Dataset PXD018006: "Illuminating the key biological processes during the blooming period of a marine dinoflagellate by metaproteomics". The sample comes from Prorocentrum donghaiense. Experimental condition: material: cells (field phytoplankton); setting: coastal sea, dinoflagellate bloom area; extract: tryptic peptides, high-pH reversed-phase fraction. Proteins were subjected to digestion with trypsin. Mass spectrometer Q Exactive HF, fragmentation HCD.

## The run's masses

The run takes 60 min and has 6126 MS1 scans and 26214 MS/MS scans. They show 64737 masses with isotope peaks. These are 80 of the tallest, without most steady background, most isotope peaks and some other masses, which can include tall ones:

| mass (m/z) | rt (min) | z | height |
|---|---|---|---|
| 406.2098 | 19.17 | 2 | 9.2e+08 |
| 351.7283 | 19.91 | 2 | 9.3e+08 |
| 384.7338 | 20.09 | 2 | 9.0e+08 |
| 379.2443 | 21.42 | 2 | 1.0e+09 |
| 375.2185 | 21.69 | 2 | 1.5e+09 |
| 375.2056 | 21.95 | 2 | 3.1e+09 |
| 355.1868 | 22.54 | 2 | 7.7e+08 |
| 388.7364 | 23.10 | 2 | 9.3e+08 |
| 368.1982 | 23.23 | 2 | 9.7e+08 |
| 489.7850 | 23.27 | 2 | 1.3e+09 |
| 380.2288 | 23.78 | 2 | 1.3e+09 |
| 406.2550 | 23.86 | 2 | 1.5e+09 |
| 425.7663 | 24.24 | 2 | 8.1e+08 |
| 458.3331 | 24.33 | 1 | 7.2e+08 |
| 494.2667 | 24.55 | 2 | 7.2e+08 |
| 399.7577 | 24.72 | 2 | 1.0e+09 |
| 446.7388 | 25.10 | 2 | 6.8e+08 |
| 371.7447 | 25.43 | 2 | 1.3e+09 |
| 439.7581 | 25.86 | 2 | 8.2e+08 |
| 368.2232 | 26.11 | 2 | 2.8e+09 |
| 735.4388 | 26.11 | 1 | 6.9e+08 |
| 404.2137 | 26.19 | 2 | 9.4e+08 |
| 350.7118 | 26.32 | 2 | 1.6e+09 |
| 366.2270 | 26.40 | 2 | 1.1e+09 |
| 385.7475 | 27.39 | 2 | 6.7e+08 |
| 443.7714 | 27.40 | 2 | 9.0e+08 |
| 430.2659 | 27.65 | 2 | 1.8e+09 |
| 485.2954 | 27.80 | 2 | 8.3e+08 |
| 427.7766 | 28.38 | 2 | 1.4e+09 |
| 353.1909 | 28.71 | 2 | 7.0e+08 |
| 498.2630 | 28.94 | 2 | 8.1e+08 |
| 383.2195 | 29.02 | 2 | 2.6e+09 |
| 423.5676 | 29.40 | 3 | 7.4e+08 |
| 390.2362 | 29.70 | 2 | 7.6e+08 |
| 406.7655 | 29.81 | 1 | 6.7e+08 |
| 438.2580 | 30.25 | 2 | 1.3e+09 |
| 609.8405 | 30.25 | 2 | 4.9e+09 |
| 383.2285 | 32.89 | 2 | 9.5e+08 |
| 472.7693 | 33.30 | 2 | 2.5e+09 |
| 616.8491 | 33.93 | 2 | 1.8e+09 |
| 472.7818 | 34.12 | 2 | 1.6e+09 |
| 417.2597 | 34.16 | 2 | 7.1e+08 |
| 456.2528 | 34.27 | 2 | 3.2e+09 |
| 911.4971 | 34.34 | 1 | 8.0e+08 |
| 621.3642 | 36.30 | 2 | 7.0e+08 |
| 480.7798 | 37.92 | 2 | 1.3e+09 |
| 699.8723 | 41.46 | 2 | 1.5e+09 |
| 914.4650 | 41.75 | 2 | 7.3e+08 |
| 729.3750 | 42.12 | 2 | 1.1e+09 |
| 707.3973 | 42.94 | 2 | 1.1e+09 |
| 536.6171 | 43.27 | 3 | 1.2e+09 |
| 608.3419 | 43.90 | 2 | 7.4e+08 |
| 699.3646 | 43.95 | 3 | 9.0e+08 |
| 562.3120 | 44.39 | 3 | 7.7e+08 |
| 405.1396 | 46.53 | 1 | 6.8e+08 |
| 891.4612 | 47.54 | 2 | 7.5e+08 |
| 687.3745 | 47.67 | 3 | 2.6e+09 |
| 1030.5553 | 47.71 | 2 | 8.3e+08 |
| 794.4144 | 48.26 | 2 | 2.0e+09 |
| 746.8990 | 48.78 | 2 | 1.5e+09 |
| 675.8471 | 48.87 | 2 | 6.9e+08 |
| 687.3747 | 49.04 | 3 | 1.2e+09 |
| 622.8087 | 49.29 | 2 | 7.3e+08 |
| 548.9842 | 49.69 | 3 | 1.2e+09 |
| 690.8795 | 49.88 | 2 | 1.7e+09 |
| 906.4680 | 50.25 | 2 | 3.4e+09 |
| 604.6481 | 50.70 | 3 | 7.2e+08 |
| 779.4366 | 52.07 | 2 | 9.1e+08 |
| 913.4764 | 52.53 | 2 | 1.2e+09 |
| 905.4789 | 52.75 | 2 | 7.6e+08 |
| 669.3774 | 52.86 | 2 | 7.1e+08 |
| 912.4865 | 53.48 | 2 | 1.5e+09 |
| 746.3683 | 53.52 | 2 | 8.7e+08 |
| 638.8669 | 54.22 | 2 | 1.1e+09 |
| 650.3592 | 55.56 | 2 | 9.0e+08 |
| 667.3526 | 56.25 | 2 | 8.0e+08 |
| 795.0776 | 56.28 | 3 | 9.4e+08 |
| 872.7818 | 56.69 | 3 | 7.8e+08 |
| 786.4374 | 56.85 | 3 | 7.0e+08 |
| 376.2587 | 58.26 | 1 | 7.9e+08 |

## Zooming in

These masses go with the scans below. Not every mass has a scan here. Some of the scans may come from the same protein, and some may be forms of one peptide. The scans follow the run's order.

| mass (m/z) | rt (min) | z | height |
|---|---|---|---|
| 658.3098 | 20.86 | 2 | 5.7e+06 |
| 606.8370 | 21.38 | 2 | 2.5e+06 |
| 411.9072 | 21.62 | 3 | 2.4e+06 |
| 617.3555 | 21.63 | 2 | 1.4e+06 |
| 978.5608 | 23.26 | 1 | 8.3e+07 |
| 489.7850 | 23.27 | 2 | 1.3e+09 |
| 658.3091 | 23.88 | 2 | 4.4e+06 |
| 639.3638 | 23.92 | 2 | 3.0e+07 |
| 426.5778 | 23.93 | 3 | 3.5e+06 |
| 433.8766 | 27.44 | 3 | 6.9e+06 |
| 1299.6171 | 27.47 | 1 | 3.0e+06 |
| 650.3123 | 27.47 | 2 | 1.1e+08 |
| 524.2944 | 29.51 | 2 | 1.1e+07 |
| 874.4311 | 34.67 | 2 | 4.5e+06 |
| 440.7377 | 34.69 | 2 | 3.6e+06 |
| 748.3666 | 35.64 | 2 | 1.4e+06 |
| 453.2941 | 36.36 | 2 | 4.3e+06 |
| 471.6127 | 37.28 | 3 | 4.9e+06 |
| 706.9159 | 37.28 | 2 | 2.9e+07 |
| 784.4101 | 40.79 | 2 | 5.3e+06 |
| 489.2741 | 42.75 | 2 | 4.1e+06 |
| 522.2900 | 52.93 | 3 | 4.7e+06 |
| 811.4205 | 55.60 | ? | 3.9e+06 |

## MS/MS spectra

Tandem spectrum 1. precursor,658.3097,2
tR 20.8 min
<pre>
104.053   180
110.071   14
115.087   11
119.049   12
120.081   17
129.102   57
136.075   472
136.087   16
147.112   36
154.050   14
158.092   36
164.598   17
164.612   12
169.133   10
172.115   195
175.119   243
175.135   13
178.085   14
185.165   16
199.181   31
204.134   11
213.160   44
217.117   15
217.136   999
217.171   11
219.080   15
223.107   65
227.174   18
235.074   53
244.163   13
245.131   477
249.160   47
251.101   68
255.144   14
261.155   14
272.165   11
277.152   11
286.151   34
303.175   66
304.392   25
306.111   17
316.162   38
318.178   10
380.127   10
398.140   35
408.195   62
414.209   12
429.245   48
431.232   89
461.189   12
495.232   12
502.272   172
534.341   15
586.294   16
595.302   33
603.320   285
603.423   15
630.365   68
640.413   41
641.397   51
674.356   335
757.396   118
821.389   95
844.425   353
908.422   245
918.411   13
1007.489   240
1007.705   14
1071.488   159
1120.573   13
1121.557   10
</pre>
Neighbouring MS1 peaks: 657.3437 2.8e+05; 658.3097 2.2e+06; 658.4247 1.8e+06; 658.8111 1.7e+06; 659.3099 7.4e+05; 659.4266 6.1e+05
Hits: {"MLYSM[Oxidation]ATAQQR": "firm, 99%"}
Peak annotations: 217.136 [a(2)] | 245.131 [b(2)] | 136.075 [imm Y] | 844.425 [y(8)-CH4SO] | 674.356 [y(6)] | 603.320 [y(5)] | 908.422 [y(8)] | 175.119 [y(1)] | 1007.489 [y(9)-CH4SO] | 104.053 [imm M] | 502.272 [y(4)] | 1071.488 [y(9)] | 757.396 [y(7)-CH4SO] | 821.389 [y(7)] | 431.232 [y(3)] | 251.101 [internal-YS] | 303.175 [y(2)] | 223.107 [internal-YS-CO] | 408.195 [b(3)] | 235.074 [internal-SM[Oxidation]] | 249.160 [internal-LY-CO] | 158.092 [y(1)-NH3] | 398.140 [internal-YSM[Oxidation]] | 286.151 [y(2)-NH3] | 306.111 [internal-SM[Oxidation]A] | 586.294 [y(5)-NH3] | 219.080 [internal-M[Oxidation]A] | 1120.573 [y(10)-CH4SO] | 414.209 [y(3)-NH3] | 495.232 [b(4)] | 277.152 [internal-LY] | 380.127 [internal-YSM[Oxidation]-H2O]

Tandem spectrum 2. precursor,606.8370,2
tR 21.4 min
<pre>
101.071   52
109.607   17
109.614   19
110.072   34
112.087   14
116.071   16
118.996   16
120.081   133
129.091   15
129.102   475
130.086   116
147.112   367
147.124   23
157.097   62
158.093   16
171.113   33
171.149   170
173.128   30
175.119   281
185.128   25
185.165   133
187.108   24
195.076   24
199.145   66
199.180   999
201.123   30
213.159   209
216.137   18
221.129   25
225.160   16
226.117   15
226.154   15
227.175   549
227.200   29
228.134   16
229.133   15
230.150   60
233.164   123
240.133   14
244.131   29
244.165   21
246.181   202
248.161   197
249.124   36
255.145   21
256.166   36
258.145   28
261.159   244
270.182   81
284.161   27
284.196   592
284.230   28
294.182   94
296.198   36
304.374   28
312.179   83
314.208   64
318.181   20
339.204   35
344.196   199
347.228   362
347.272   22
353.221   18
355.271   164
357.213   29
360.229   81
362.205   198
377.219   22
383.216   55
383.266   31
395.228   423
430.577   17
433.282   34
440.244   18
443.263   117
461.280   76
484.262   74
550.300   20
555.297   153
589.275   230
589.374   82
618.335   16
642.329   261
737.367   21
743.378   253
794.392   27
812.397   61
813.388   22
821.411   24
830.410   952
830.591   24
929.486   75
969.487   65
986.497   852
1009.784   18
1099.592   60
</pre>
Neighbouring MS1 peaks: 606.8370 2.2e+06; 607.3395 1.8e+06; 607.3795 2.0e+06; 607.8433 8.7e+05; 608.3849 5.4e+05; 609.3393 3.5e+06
Hits: unknown

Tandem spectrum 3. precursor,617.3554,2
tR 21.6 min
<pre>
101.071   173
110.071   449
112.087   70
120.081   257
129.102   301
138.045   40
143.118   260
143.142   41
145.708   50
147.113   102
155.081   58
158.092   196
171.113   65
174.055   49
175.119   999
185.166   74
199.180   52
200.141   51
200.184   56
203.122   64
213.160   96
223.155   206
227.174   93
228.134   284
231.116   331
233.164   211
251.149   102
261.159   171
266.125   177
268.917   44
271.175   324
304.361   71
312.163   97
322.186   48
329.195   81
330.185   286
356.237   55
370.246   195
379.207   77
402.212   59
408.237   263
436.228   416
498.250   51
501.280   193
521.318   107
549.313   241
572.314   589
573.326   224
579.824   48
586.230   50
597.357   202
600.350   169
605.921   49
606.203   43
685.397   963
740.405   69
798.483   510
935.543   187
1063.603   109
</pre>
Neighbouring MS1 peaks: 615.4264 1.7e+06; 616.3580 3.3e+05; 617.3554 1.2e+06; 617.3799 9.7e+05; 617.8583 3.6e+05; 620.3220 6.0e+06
Hits: {"AVGAHIIAATPGR": "firm, 99%"}
Peak annotations: 175.119 [y(1)] | 685.397 [y(7)] | 572.314 [y(6)] | 798.483 [y(8)] | 110.071 [imm H] | 436.228 [b(5)] | 228.134 [b(3)] | 408.237 [a(5)] | 143.118 [a(2)] | 549.313 [b(6)] | 573.326 [y(12)-NH3^2] | 223.155 [internal-HI-CO] | 158.092 [y(1)-NH3] | 501.280 [y(5)] | 935.543 [y(9)] | 266.125 [internal-GAH] | 1063.603 [y(11)] | 521.318 [a(6)] | 251.149 [internal-HI] | 312.163 [y(3)-NH3] | 227.174 [internal-II] | 329.195 [y(3)] | 379.207 [internal-GAHI] | 112.087 [imm R-NH3] | 171.113 [b(2)] | 155.081 [internal-PG] | 199.180 [internal-II-CO] | 200.141 [a(3)] | 322.186 [internal-AHI]

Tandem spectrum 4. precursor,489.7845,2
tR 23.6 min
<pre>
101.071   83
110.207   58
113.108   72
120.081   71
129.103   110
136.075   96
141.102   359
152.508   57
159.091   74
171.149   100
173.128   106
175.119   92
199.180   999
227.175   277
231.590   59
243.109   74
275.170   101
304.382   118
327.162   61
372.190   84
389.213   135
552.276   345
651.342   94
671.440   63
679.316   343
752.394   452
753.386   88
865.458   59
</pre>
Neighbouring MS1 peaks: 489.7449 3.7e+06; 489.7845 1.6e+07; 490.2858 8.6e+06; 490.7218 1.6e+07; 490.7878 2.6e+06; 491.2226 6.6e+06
Hits: {"ILTVYNQK": "firm, 99%"}
Peak annotations: 199.180 [a(2)] | 752.394 [y(6)] | 552.276 [y(4)] | 227.175 [b(2)] | 389.213 [y(3)] | 129.103 [y(1)-H2O] | 275.170 [y(2)] | 136.075 [imm Y] | 651.342 [y(5)] | 372.190 [y(3)-NH3] | 101.071 [imm Q] | 243.109 [internal-NQ]

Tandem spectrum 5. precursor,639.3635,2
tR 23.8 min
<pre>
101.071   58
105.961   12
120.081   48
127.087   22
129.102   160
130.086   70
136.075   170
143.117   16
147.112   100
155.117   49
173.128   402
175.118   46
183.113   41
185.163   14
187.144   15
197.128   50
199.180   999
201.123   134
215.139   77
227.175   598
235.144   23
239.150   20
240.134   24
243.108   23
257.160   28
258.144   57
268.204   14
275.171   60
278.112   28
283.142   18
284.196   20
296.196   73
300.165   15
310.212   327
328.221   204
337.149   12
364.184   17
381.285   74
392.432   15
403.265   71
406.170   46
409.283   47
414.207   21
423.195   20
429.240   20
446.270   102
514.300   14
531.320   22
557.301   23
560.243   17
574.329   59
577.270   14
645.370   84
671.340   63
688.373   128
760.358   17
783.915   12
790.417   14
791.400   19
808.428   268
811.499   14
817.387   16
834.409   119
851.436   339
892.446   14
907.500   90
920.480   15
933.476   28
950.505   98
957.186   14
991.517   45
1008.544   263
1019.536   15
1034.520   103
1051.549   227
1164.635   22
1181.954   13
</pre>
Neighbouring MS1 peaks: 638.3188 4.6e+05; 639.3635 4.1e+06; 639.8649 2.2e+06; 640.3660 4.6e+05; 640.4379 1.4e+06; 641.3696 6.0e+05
Compared with scan 4, the neutral mass is about 299.16 Da heavier. Recurring here: scan 4's b(2) and y(2). Shifted by that mass: that scan's y(3) to 688.373 (y(5) here), y(4) to 851.436 (y(6) here), y(5) to 950.505 (y(7) here), y(6) to 1051.549 (y(8) here).
Hits: {"ILTVYNQK[Carbamyl]QK": "good, 90%"}
Peak annotations: 199.180 [a(2)] | 227.175 [b(2)] | 173.128 [internal-TV-CO] | 851.436 [y(6)] | 310.212 [b(3)-H2O] | 1051.549 [y(8)] | 328.221 [b(3)] | 136.075 [imm Y] | 129.102 [y(1)-H2O] | 201.123 [internal-TV] | 688.373 [y(5)] | 834.409 [y(6)-NH3] | 1034.520 [y(8)-NH3] | 446.270 [y(3)] | 147.112 [y(1)] | 950.505 [y(7)] | 215.139 [internal-LT] | 130.086 [y(1)-NH3] | 671.340 [y(5)-NH3] | 275.171 [y(2)] | 574.329 [y(4)] | 101.071 [imm Q] | 258.144 [y(2)-NH3] | 197.128 [internal-LT-H2O] | 409.283 [b(4)-H2O] | 406.170 [internal-YNQ] | 183.113 [internal-TV-H2O] | 278.112 [internal-YN] | 933.476 [y(7)-NH3] | 257.160 [y(2)-H2O] | 557.301 [y(4)-NH3] | 243.108 [internal-NQ] | 1164.635 [y(9)] | 414.207 [internal-NQK[Carbamyl]] | 429.240 [y(3)-NH3] | 364.184 [internal-TVY] | 300.165 [internal-QK[Carbamyl]] | 187.144 [internal-LT-CO] | 577.270 [internal-YNQK[Carbamyl]]

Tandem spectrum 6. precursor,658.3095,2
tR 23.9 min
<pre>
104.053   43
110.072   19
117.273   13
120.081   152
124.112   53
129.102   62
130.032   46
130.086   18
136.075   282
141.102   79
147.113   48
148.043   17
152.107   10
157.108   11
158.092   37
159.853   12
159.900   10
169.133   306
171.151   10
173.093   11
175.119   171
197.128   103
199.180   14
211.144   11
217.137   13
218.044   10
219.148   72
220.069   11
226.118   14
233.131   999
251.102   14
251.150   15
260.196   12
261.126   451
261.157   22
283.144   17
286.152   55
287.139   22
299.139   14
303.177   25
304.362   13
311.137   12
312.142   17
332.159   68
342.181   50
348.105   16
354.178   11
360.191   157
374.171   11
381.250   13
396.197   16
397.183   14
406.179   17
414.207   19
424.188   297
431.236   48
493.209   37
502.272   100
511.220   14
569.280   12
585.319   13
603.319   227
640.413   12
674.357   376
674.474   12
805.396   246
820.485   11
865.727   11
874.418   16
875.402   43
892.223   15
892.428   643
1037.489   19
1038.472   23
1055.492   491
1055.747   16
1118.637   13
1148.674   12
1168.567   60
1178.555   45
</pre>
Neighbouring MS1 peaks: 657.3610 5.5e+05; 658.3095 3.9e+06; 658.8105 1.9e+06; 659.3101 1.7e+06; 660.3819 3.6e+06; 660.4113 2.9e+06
Same precursor as scan 1, but 3 min later. A modification may sit on another residue here, which would move the fragments between the two sites. The peaks in common include scan 1's y(1), y(2), y(3), y(4), y(5) and y(6).
Hits: {"M[Oxidation]LYSMATAQQR": "firm, 99%"}
Peak annotations: 233.131 [a(2)] | 892.428 [y(8)] | 1055.492 [y(9)] | 261.126 [b(2)] | 674.357 [y(6)] | 424.188 [b(3)] | 136.075 [imm Y] | 805.396 [y(7)] | 603.319 [y(5)] | 175.119 [y(1)] | 360.191 [b(3)-CH4SO] | 197.128 [b(2)-CH4SO] | 502.272 [y(4)] | 1168.567 [y(10)] | 286.152 [y(2)-NH3] | 431.236 [y(3)] | 104.053 [imm M] | 875.402 [y(8)-NH3] | 158.092 [y(1)-NH3] | 493.209 [b(4)-H2O] | 303.177 [y(2)] | 1038.472 [y(9)-NH3] | 1037.489 [y(9)-H2O] | 414.207 [y(3)-NH3] | 406.179 [b(3)-H2O] | 396.197 [a(3)] | 874.418 [y(8)-H2O] | 511.220 [b(4)] | 251.102 [internal-YS] | 173.093 [internal-AT] | 157.108 [y(1)-H2O]

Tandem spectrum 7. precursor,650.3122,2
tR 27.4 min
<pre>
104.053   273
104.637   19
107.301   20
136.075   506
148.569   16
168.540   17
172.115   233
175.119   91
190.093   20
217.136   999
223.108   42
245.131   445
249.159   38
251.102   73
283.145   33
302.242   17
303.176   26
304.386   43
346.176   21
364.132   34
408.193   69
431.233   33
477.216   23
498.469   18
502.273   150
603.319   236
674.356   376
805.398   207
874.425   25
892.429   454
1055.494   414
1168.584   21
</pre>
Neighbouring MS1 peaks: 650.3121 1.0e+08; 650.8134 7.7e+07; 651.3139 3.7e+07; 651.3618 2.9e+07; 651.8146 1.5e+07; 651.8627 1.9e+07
Relative to scan 6, this peptide measures about 15.99 Da lighter. Shared peaks include that scan's y(3), y(4), y(5), y(6), y(7), y(8), y(9) and y(10). Shifted by that mass: scan 6's b(2) to 245.131, b(3) to 408.193.
Hits: {"MLYSMATAQQR": "firm, 99%"}
Peak annotations: 217.136 [a(2)] | 136.075 [imm Y] | 892.429 [y(8)] | 245.131 [b(2)] | 1055.494 [y(9)] | 674.356 [y(6)] | 104.053 [imm M] | 603.319 [y(5)] | 805.398 [y(7)] | 502.273 [y(4)] | 175.119 [y(1)] | 251.102 [internal-YS] | 408.193 [b(3)] | 223.108 [internal-YS-CO] | 431.233 [y(3)] | 303.176 [y(2)] | 874.425 [y(8)-H2O] | 477.216 [b(4)-H2O] | 1168.584 [y(10)]

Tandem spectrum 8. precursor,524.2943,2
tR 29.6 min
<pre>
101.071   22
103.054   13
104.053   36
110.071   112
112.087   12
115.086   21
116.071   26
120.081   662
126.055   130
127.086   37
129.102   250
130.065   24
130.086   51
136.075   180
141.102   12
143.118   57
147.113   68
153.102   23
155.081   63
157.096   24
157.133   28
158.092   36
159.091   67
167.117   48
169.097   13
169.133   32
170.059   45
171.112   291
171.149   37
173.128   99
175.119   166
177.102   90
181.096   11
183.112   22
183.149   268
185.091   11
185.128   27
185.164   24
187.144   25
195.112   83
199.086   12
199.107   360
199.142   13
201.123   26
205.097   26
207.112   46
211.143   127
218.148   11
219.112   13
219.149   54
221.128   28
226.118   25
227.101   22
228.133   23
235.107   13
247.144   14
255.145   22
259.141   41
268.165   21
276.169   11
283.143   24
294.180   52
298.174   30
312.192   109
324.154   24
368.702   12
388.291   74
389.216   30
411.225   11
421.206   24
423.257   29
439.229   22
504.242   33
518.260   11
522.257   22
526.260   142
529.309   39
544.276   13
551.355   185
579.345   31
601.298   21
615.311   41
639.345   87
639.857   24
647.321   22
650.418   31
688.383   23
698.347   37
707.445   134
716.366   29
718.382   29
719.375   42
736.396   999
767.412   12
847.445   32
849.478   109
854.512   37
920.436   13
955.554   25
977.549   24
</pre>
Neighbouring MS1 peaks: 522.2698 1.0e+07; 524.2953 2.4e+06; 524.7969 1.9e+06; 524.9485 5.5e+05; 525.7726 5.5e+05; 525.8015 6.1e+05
Hits: {"TPIPLSYTR": "firm, 99%"}
Peak annotations: 736.396 [y(6)] | 199.107 [b(2)] | 171.112 [a(2)] | 136.075 [imm Y] | 175.119 [y(1)] | 526.260 [y(4)] | 312.192 [b(3)] | 849.478 [y(7)] | 639.345 [y(5)] | 294.180 [b(3)-H2O] | 719.375 [y(6)-NH3] | 259.141 [y(2)-NH3] | 158.092 [y(1)-NH3] | 298.174 [internal-PLS] | 718.382 [y(6)-H2O] | 439.229 [y(3)] | 112.087 [imm R-NH3] | 368.702 [y(6)^2] | 181.096 [b(2)-H2O] | 276.169 [y(2)]

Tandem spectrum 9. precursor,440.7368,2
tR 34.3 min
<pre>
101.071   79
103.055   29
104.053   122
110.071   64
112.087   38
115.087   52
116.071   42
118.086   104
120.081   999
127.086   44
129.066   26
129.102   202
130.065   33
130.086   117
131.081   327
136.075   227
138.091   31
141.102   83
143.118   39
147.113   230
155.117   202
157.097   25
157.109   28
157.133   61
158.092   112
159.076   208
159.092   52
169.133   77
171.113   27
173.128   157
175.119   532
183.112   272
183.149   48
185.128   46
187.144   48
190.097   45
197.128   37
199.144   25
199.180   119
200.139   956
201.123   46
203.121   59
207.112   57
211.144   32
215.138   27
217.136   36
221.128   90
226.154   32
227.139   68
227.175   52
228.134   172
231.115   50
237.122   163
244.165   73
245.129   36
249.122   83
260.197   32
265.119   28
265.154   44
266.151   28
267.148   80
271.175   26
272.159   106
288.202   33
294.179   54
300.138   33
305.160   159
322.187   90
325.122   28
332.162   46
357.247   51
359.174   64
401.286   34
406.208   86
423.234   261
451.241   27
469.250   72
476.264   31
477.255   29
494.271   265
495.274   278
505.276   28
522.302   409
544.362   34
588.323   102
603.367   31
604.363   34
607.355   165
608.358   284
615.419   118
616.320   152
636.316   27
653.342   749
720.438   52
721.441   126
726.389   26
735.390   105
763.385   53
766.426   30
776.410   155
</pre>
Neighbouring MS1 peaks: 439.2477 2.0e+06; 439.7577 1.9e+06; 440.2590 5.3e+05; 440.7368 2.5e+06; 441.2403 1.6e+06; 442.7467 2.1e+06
Hits: {"[Carbamyl]-ALMSFLR": "fair, 80%"}
Peak annotations: 120.081 [imm F] | 200.139 [a(2)] | 653.342 [y(5)] | 175.119 [y(1)] | 522.302 [y(4)] | 228.134 [b(2)] | 104.053 [imm M] | 158.092 [y(1)-NH3] | 359.174 [b(3)] | 332.162 [internal-LMS] | 112.087 [imm R-NH3] | 288.202 [y(2)] | 766.426 [y(6)] | 505.276 [y(4)-NH3] | 157.109 [y(1)-H2O] | 636.316 [y(5)-NH3] | 271.175 [y(2)-NH3]

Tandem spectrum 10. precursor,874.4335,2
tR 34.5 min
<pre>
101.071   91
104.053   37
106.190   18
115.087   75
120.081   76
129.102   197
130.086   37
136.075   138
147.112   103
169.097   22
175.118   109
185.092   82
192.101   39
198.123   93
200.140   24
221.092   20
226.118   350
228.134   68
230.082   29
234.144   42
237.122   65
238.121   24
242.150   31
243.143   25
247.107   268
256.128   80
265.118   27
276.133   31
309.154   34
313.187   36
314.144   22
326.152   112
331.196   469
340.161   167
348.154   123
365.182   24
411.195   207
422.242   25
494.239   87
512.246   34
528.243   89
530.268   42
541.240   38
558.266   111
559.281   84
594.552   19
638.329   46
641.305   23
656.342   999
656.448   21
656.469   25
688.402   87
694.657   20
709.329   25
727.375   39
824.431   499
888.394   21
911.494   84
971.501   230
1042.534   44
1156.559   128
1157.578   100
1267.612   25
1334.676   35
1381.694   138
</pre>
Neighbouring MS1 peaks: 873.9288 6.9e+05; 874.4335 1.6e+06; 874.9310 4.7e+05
Hits: {"YTTPQNAFPAPPMPSK via the M+1 peak": "firm, 99%"}
Peak annotations: 656.342 [y(6)] | 824.431 [y(8)] | 331.196 [y(3)] | 226.118 [internal-PQ] | 247.107 [b(2)-H2O] | 971.501 [y(9)] | 411.195 [internal-PQNA] | 129.102 [y(1)-H2O] | 340.161 [internal-PQN] | 136.075 [imm Y] | 1381.694 [y(13)] | 348.154 [b(3)-H2O] | 326.152 [internal-PPM] | 558.266 [internal-PQNAF] | 147.112 [y(1)] | 198.123 [internal-PQ-CO] | 101.071 [imm Q] | 494.239 [internal-PAPPM] | 559.281 [y(5)] | 185.092 [internal-PS] | 120.081 [imm F] | 237.122 [a(2)] | 638.329 [y(6)-H2O] | 1042.534 [y(10)] | 234.144 [y(2)] | 727.375 [y(7)] | 130.086 [y(1)-NH3] | 104.053 [imm M] | 313.187 [y(3)-H2O] | 265.118 [b(2)] | 1267.612 [b(12)-H2O] | 169.097 [internal-PA] | 314.144 [internal-QNA]

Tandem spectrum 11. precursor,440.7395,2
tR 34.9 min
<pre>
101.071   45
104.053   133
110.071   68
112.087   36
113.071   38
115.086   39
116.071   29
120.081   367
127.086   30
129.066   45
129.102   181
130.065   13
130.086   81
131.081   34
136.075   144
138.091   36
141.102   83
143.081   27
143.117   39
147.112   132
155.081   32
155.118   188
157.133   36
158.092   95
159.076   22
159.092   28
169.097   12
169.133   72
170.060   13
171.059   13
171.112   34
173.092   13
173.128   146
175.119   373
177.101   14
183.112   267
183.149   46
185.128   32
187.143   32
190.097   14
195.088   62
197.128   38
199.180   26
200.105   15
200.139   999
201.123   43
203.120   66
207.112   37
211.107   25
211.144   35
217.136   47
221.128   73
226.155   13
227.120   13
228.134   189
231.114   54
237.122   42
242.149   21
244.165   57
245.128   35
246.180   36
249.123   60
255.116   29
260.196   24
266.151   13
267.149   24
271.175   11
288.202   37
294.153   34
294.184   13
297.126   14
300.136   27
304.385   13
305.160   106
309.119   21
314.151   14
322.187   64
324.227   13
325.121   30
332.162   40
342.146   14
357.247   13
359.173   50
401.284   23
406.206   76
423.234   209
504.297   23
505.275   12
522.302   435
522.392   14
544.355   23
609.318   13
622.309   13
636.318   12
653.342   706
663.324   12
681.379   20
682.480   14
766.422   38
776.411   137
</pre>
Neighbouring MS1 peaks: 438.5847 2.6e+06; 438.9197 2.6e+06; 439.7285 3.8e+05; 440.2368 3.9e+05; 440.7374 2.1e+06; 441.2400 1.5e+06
Hits: {"[Carbamyl]-ALMSFLR": "fair, 80%"}
Peak annotations: 200.139 [a(2)] | 653.342 [y(5)] | 522.302 [y(4)] | 175.119 [y(1)] | 120.081 [imm F] | 228.134 [b(2)] | 104.053 [imm M] | 158.092 [y(1)-NH3] | 359.173 [b(3)] | 332.162 [internal-LMS] | 766.422 [y(6)] | 288.202 [y(2)] | 112.087 [imm R-NH3] | 314.151 [internal-LMS-H2O] | 636.318 [y(5)-NH3] | 505.275 [y(4)-NH3] | 271.175 [y(2)-NH3]

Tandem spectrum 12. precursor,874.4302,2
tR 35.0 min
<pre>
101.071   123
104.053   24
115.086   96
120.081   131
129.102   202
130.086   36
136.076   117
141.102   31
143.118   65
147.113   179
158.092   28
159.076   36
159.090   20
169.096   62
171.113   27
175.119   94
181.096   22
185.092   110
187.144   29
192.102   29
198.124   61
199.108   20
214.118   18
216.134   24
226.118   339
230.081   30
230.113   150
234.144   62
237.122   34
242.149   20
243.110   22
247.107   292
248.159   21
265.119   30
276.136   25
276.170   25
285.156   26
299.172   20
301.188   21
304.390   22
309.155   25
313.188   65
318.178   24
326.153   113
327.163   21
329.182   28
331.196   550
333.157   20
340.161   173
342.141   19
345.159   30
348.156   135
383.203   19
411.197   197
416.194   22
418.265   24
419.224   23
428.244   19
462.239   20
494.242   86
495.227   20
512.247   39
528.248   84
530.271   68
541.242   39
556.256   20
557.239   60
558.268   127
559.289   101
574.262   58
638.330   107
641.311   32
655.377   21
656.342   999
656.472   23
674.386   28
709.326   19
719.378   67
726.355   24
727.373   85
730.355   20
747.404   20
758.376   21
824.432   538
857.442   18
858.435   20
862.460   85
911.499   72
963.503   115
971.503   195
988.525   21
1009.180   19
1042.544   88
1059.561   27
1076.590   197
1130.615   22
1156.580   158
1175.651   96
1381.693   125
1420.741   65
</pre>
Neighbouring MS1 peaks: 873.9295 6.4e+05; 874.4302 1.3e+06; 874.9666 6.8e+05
Hits: {"YTTPQNAFPAPPMPSK via the M+1 peak": "firm, 99%"}
Peak annotations: 656.342 [y(6)] | 331.196 [y(3)] | 824.432 [y(8)] | 226.118 [internal-PQ] | 247.107 [b(2)-H2O] | 129.102 [y(1)-H2O] | 411.197 [internal-PQNA] | 971.503 [y(9)] | 147.113 [y(1)] | 340.161 [internal-PQN] | 1156.580 [y(11)] | 348.156 [b(3)-H2O] | 120.081 [imm F] | 558.268 [internal-PQNAF] | 1381.693 [y(13)] | 101.071 [imm Q] | 136.076 [imm Y] | 326.153 [internal-PPM] | 185.092 [internal-PS] | 638.330 [y(6)-H2O] | 559.289 [y(5)] | 1042.544 [y(10)] | 494.242 [internal-PAPPM] | 727.373 [y(7)] | 313.188 [y(3)-H2O] | 234.144 [y(2)] | 169.096 [internal-PA] | 198.124 [internal-PQ-CO] | 130.086 [y(1)-NH3] | 237.122 [a(2)] | 141.102 [internal-PA-CO] | 265.119 [b(2)] | 171.113 [internal-TP-CO] | 309.155 [internal-TPQ-H2O] | 104.053 [imm M] | 216.134 [y(2)-H2O] | 181.096 [internal-TP-H2O] | 243.110 [internal-QN] | 327.163 [internal-TPQ] | 199.108 [internal-TP] | 462.239 [y(4)] | 333.157 [internal-NAF]

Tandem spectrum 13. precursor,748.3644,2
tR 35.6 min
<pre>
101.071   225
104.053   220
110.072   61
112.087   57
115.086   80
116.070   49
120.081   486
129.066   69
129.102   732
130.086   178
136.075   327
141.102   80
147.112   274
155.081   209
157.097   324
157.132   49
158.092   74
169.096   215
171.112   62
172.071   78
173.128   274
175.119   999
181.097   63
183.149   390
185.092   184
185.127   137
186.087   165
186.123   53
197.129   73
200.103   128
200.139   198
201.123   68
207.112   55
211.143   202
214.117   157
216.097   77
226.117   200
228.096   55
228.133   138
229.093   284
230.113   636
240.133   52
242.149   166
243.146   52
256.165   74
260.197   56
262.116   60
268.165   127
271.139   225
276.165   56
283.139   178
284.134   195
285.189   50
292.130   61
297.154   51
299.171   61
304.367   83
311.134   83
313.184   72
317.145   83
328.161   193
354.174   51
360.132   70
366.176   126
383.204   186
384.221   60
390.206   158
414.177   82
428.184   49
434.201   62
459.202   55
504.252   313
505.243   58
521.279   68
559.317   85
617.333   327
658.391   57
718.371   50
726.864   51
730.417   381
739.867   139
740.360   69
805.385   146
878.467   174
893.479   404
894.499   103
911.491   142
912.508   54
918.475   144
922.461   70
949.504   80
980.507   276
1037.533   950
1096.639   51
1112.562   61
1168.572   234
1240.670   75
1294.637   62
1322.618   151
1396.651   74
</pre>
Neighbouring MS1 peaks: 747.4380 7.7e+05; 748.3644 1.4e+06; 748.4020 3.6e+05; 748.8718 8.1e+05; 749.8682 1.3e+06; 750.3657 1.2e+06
Hits: {"VGGNMGSYLLNNTR": "good, 90%"}
Peak annotations: 175.119 [y(1)] | 1037.533 [y(9)] | 129.102 [a(2)] | 893.479 [y(7)] | 730.417 [y(6)] | 136.075 [imm Y] | 617.333 [y(5)] | 157.097 [b(2)] | 504.252 [y(4)] | 229.093 [internal-NN] | 980.507 [y(8)] | 1168.572 [y(10)] | 104.053 [imm M] | 200.139 [internal-LN-CO] | 328.161 [b(4)] | 390.206 [y(3)] | 214.117 [b(3)] | 1322.618 [y(12)-NH3] | 228.133 [internal-LN] | 311.134 [b(4)-NH3] | 172.071 [internal-GN] | 216.097 [internal-NT] | 1396.651 [y(13)] | 158.092 [y(1)-NH3] | 360.132 [internal-GGNM] | 112.087 [imm R-NH3] | 276.165 [y(2)] | 459.202 [b(5)] | 186.123 [a(3)]

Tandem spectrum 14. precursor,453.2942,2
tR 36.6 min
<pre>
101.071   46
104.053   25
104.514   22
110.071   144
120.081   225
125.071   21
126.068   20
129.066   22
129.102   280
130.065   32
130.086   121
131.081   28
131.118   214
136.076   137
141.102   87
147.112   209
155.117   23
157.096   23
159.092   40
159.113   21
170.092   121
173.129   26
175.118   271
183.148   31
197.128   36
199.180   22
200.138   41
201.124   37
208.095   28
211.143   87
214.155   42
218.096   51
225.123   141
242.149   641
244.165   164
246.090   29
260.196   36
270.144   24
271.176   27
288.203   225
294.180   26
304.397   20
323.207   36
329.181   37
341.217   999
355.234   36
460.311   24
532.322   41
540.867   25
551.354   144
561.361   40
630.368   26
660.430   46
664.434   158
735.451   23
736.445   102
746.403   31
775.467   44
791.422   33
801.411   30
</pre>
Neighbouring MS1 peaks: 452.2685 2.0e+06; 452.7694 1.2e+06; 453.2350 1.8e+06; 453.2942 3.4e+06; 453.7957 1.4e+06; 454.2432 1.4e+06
Hits: {"IQIPLPPK": "fair, 75%"}
Peak annotations: 341.217 [y(3)] | 242.149 [b(2)] | 129.102 [y(1)-H2O] | 147.112 [y(1)] | 244.165 [y(2)] | 664.434 [y(6)] | 551.354 [y(5)] | 225.123 [b(2)-NH3] | 130.086 [y(1)-NH3] | 211.143 [internal-IP] | 101.071 [imm Q] | 775.467 [y(7)-NH3] | 214.155 [a(2)] | 323.207 [y(3)-H2O] | 355.234 [b(3)] | 183.148 [internal-IP-CO]

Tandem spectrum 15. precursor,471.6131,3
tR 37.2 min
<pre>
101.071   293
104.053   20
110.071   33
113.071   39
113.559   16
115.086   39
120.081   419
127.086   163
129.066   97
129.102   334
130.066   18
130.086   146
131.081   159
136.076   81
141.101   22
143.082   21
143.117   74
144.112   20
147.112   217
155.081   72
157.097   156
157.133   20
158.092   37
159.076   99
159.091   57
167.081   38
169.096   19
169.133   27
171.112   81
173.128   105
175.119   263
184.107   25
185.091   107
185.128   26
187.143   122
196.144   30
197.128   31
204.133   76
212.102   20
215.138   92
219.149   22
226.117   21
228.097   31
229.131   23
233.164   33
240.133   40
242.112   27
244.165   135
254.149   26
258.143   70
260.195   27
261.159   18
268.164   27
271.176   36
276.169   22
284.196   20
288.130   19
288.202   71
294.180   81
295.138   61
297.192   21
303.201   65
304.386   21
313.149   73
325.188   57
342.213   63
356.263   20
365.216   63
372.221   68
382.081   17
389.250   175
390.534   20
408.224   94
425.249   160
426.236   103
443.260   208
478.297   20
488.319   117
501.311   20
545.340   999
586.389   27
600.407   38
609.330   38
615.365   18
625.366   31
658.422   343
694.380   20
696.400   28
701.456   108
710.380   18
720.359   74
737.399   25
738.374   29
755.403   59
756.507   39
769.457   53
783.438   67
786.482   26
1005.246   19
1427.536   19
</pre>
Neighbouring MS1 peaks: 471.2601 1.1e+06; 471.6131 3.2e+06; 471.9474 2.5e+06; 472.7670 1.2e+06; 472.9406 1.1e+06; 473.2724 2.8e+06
Hits: {"[Carbamyl]-KGLTPSQIGVTLR": "good, 85%"}
Peak annotations: 545.340 [y(5)] | 658.422 [y(6)] | 101.071 [imm Q] | 175.119 [y(1)] | 443.260 [b(4)] | 389.250 [y(3)] | 425.249 [b(4)-H2O] | 488.319 [y(4)] | 426.236 [b(4)-NH3] | 313.149 [internal-PSQ] | 288.202 [y(2)] | 258.143 [internal-GVT] | 372.221 [y(3)-NH3] | 342.213 [b(3)] | 295.138 [internal-PSQ-H2O] | 755.403 [b(7)] | 325.188 [b(3)-NH3] | 769.457 [y(7)-NH3] | 240.133 [internal-GVT-H2O] | 609.330 [b(6)-H2O] | 158.092 [y(1)-NH3] | 271.176 [y(2)-NH3] | 738.374 [b(7)-NH3] | 786.482 [y(7)] | 737.399 [b(7)-H2O] | 229.131 [b(2)] | 212.102 [b(2)-NH3] | 144.112 [a(1)]

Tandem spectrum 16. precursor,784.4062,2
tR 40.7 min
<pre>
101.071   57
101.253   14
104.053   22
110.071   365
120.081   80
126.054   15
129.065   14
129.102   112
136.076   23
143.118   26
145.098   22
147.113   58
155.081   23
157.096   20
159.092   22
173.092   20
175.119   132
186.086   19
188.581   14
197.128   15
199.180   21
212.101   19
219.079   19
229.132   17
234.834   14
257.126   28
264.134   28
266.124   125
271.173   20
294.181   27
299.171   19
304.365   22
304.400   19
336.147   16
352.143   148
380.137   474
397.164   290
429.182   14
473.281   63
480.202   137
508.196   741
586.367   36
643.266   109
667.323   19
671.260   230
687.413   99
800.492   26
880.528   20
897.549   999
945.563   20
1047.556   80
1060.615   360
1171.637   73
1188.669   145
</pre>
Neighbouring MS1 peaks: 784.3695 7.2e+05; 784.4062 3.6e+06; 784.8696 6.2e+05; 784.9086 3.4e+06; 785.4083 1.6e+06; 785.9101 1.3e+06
Hits: {"[Gln->pyro-Glu]-QMHQYPITLGQIR": "firm, 99%"}
Peak annotations: 897.549 [y(8)] | 508.196 [b(4)] | 380.137 [b(3)] | 110.071 [imm H] | 1060.615 [y(9)] | 397.164 [internal-MHQ] | 671.260 [b(5)] | 352.143 [a(3)] | 1188.669 [y(10)] | 480.202 [a(4)] | 175.119 [y(1)] | 266.124 [internal-HQ] | 643.266 [a(5)] | 687.413 [y(6)] | 1171.637 [y(10)-NH3] | 473.281 [y(4)] | 101.071 [imm Q] | 586.367 [y(5)] | 800.492 [y(7)] | 136.076 [imm Y] | 104.053 [imm M] | 880.528 [y(8)-NH3] | 271.173 [y(2)-NH3] | 186.086 [internal-GQ] | 299.171 [internal-LGQ]

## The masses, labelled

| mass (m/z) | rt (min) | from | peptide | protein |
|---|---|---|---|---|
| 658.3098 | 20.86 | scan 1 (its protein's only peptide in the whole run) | MLYSM[Oxidation]ATAQQR | SPRY domain-containing protein (A0ABN9XZY9) (rests on one peptide) |
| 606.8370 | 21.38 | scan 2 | unlabelled | - |
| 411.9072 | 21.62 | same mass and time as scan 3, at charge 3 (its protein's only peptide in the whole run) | AVGAHIIAATPGR | RNA helicase (A0ABN9V7G6) (rests on one peptide) |
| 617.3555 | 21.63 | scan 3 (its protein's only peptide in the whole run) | AVGAHIIAATPGR | RNA helicase (A0ABN9V7G6) (rests on one peptide) |
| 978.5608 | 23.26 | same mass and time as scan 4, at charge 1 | ILTVYNQK | 60S ribosomal protein L35 (A0ABN9SR29) |
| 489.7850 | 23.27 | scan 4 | ILTVYNQK | 60S ribosomal protein L35 (A0ABN9SR29) |
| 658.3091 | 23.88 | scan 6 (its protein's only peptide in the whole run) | M[Oxidation]LYSMATAQQR | SPRY domain-containing protein (A0ABN9XZY9) (rests on one peptide) |
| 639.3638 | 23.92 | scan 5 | ILTVYNQK[Carbamyl]QK | 60S ribosomal protein L35 (A0ABN9SR29) |
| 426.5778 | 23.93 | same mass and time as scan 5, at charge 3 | ILTVYNQK[Carbamyl]QK | 60S ribosomal protein L35 (A0ABN9SR29) |
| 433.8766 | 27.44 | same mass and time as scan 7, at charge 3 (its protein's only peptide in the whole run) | MLYSMATAQQR | SPRY domain-containing protein (A0ABN9XZY9) (rests on one peptide) |
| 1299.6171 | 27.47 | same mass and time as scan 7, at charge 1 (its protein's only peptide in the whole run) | MLYSMATAQQR | SPRY domain-containing protein (A0ABN9XZY9) (rests on one peptide) |
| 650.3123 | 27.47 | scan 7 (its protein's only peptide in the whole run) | MLYSMATAQQR | SPRY domain-containing protein (A0ABN9XZY9) (rests on one peptide) |
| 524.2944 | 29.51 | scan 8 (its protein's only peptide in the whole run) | TPIPLSYTR | Bestrophin homolog (A0ABN9V816) (rests on one peptide) |
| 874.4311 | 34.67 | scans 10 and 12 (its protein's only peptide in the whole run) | YTTPQNAFPAPPMPSK via the M+1 peak | Uncharacterized protein (A0ABN9WW18) (rests on one peptide) |
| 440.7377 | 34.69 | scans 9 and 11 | [Carbamyl]-ALMSFLR (uncertain) | Uncharacterized protein (A0ABN9UX88), if the peptide is right |
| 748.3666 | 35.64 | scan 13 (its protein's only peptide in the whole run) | VGGNMGSYLLNNTR | Uncharacterized protein (A0ABN9TJT6) (rests on one peptide) |
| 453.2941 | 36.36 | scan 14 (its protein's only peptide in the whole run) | IQIPLPPK (uncertain) | AAA+ ATPase domain-containing protein (A0ABN9TWX9), if the peptide is right (rests on one peptide) |
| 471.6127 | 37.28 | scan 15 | [Carbamyl]-KGLTPSQIGVTLR | Small ribosomal subunit protein uS15 N-terminal domain-containing protein (A0ABN9QN87) |
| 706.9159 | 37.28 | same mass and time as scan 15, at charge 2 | [Carbamyl]-KGLTPSQIGVTLR | Small ribosomal subunit protein uS15 N-terminal domain-containing protein (A0ABN9QN87) |
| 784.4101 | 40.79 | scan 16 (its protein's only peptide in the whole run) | [Gln->pyro-Glu]-QMHQYPITLGQIR | Uncharacterized protein (A0ABN9WW18) (rests on one peptide) |
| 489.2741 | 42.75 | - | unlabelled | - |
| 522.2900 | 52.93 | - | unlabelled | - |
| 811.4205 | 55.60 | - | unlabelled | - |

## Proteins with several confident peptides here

- Scans 4 and 5: 2 peptides of 60S ribosomal protein L35 (PCOR1329_LOCUS31810, A0ABN9SR29, Prorocentrum cordatum). These scans cover residues 86-95 of its 152 residues.
- Scans 10, 12 and 16: 2 peptides of Uncharacterized protein (PCOR1329_LOCUS71116, A0ABN9WW18, Prorocentrum cordatum). These scans cover residues 118-133 and 273-285 of its 364 residues.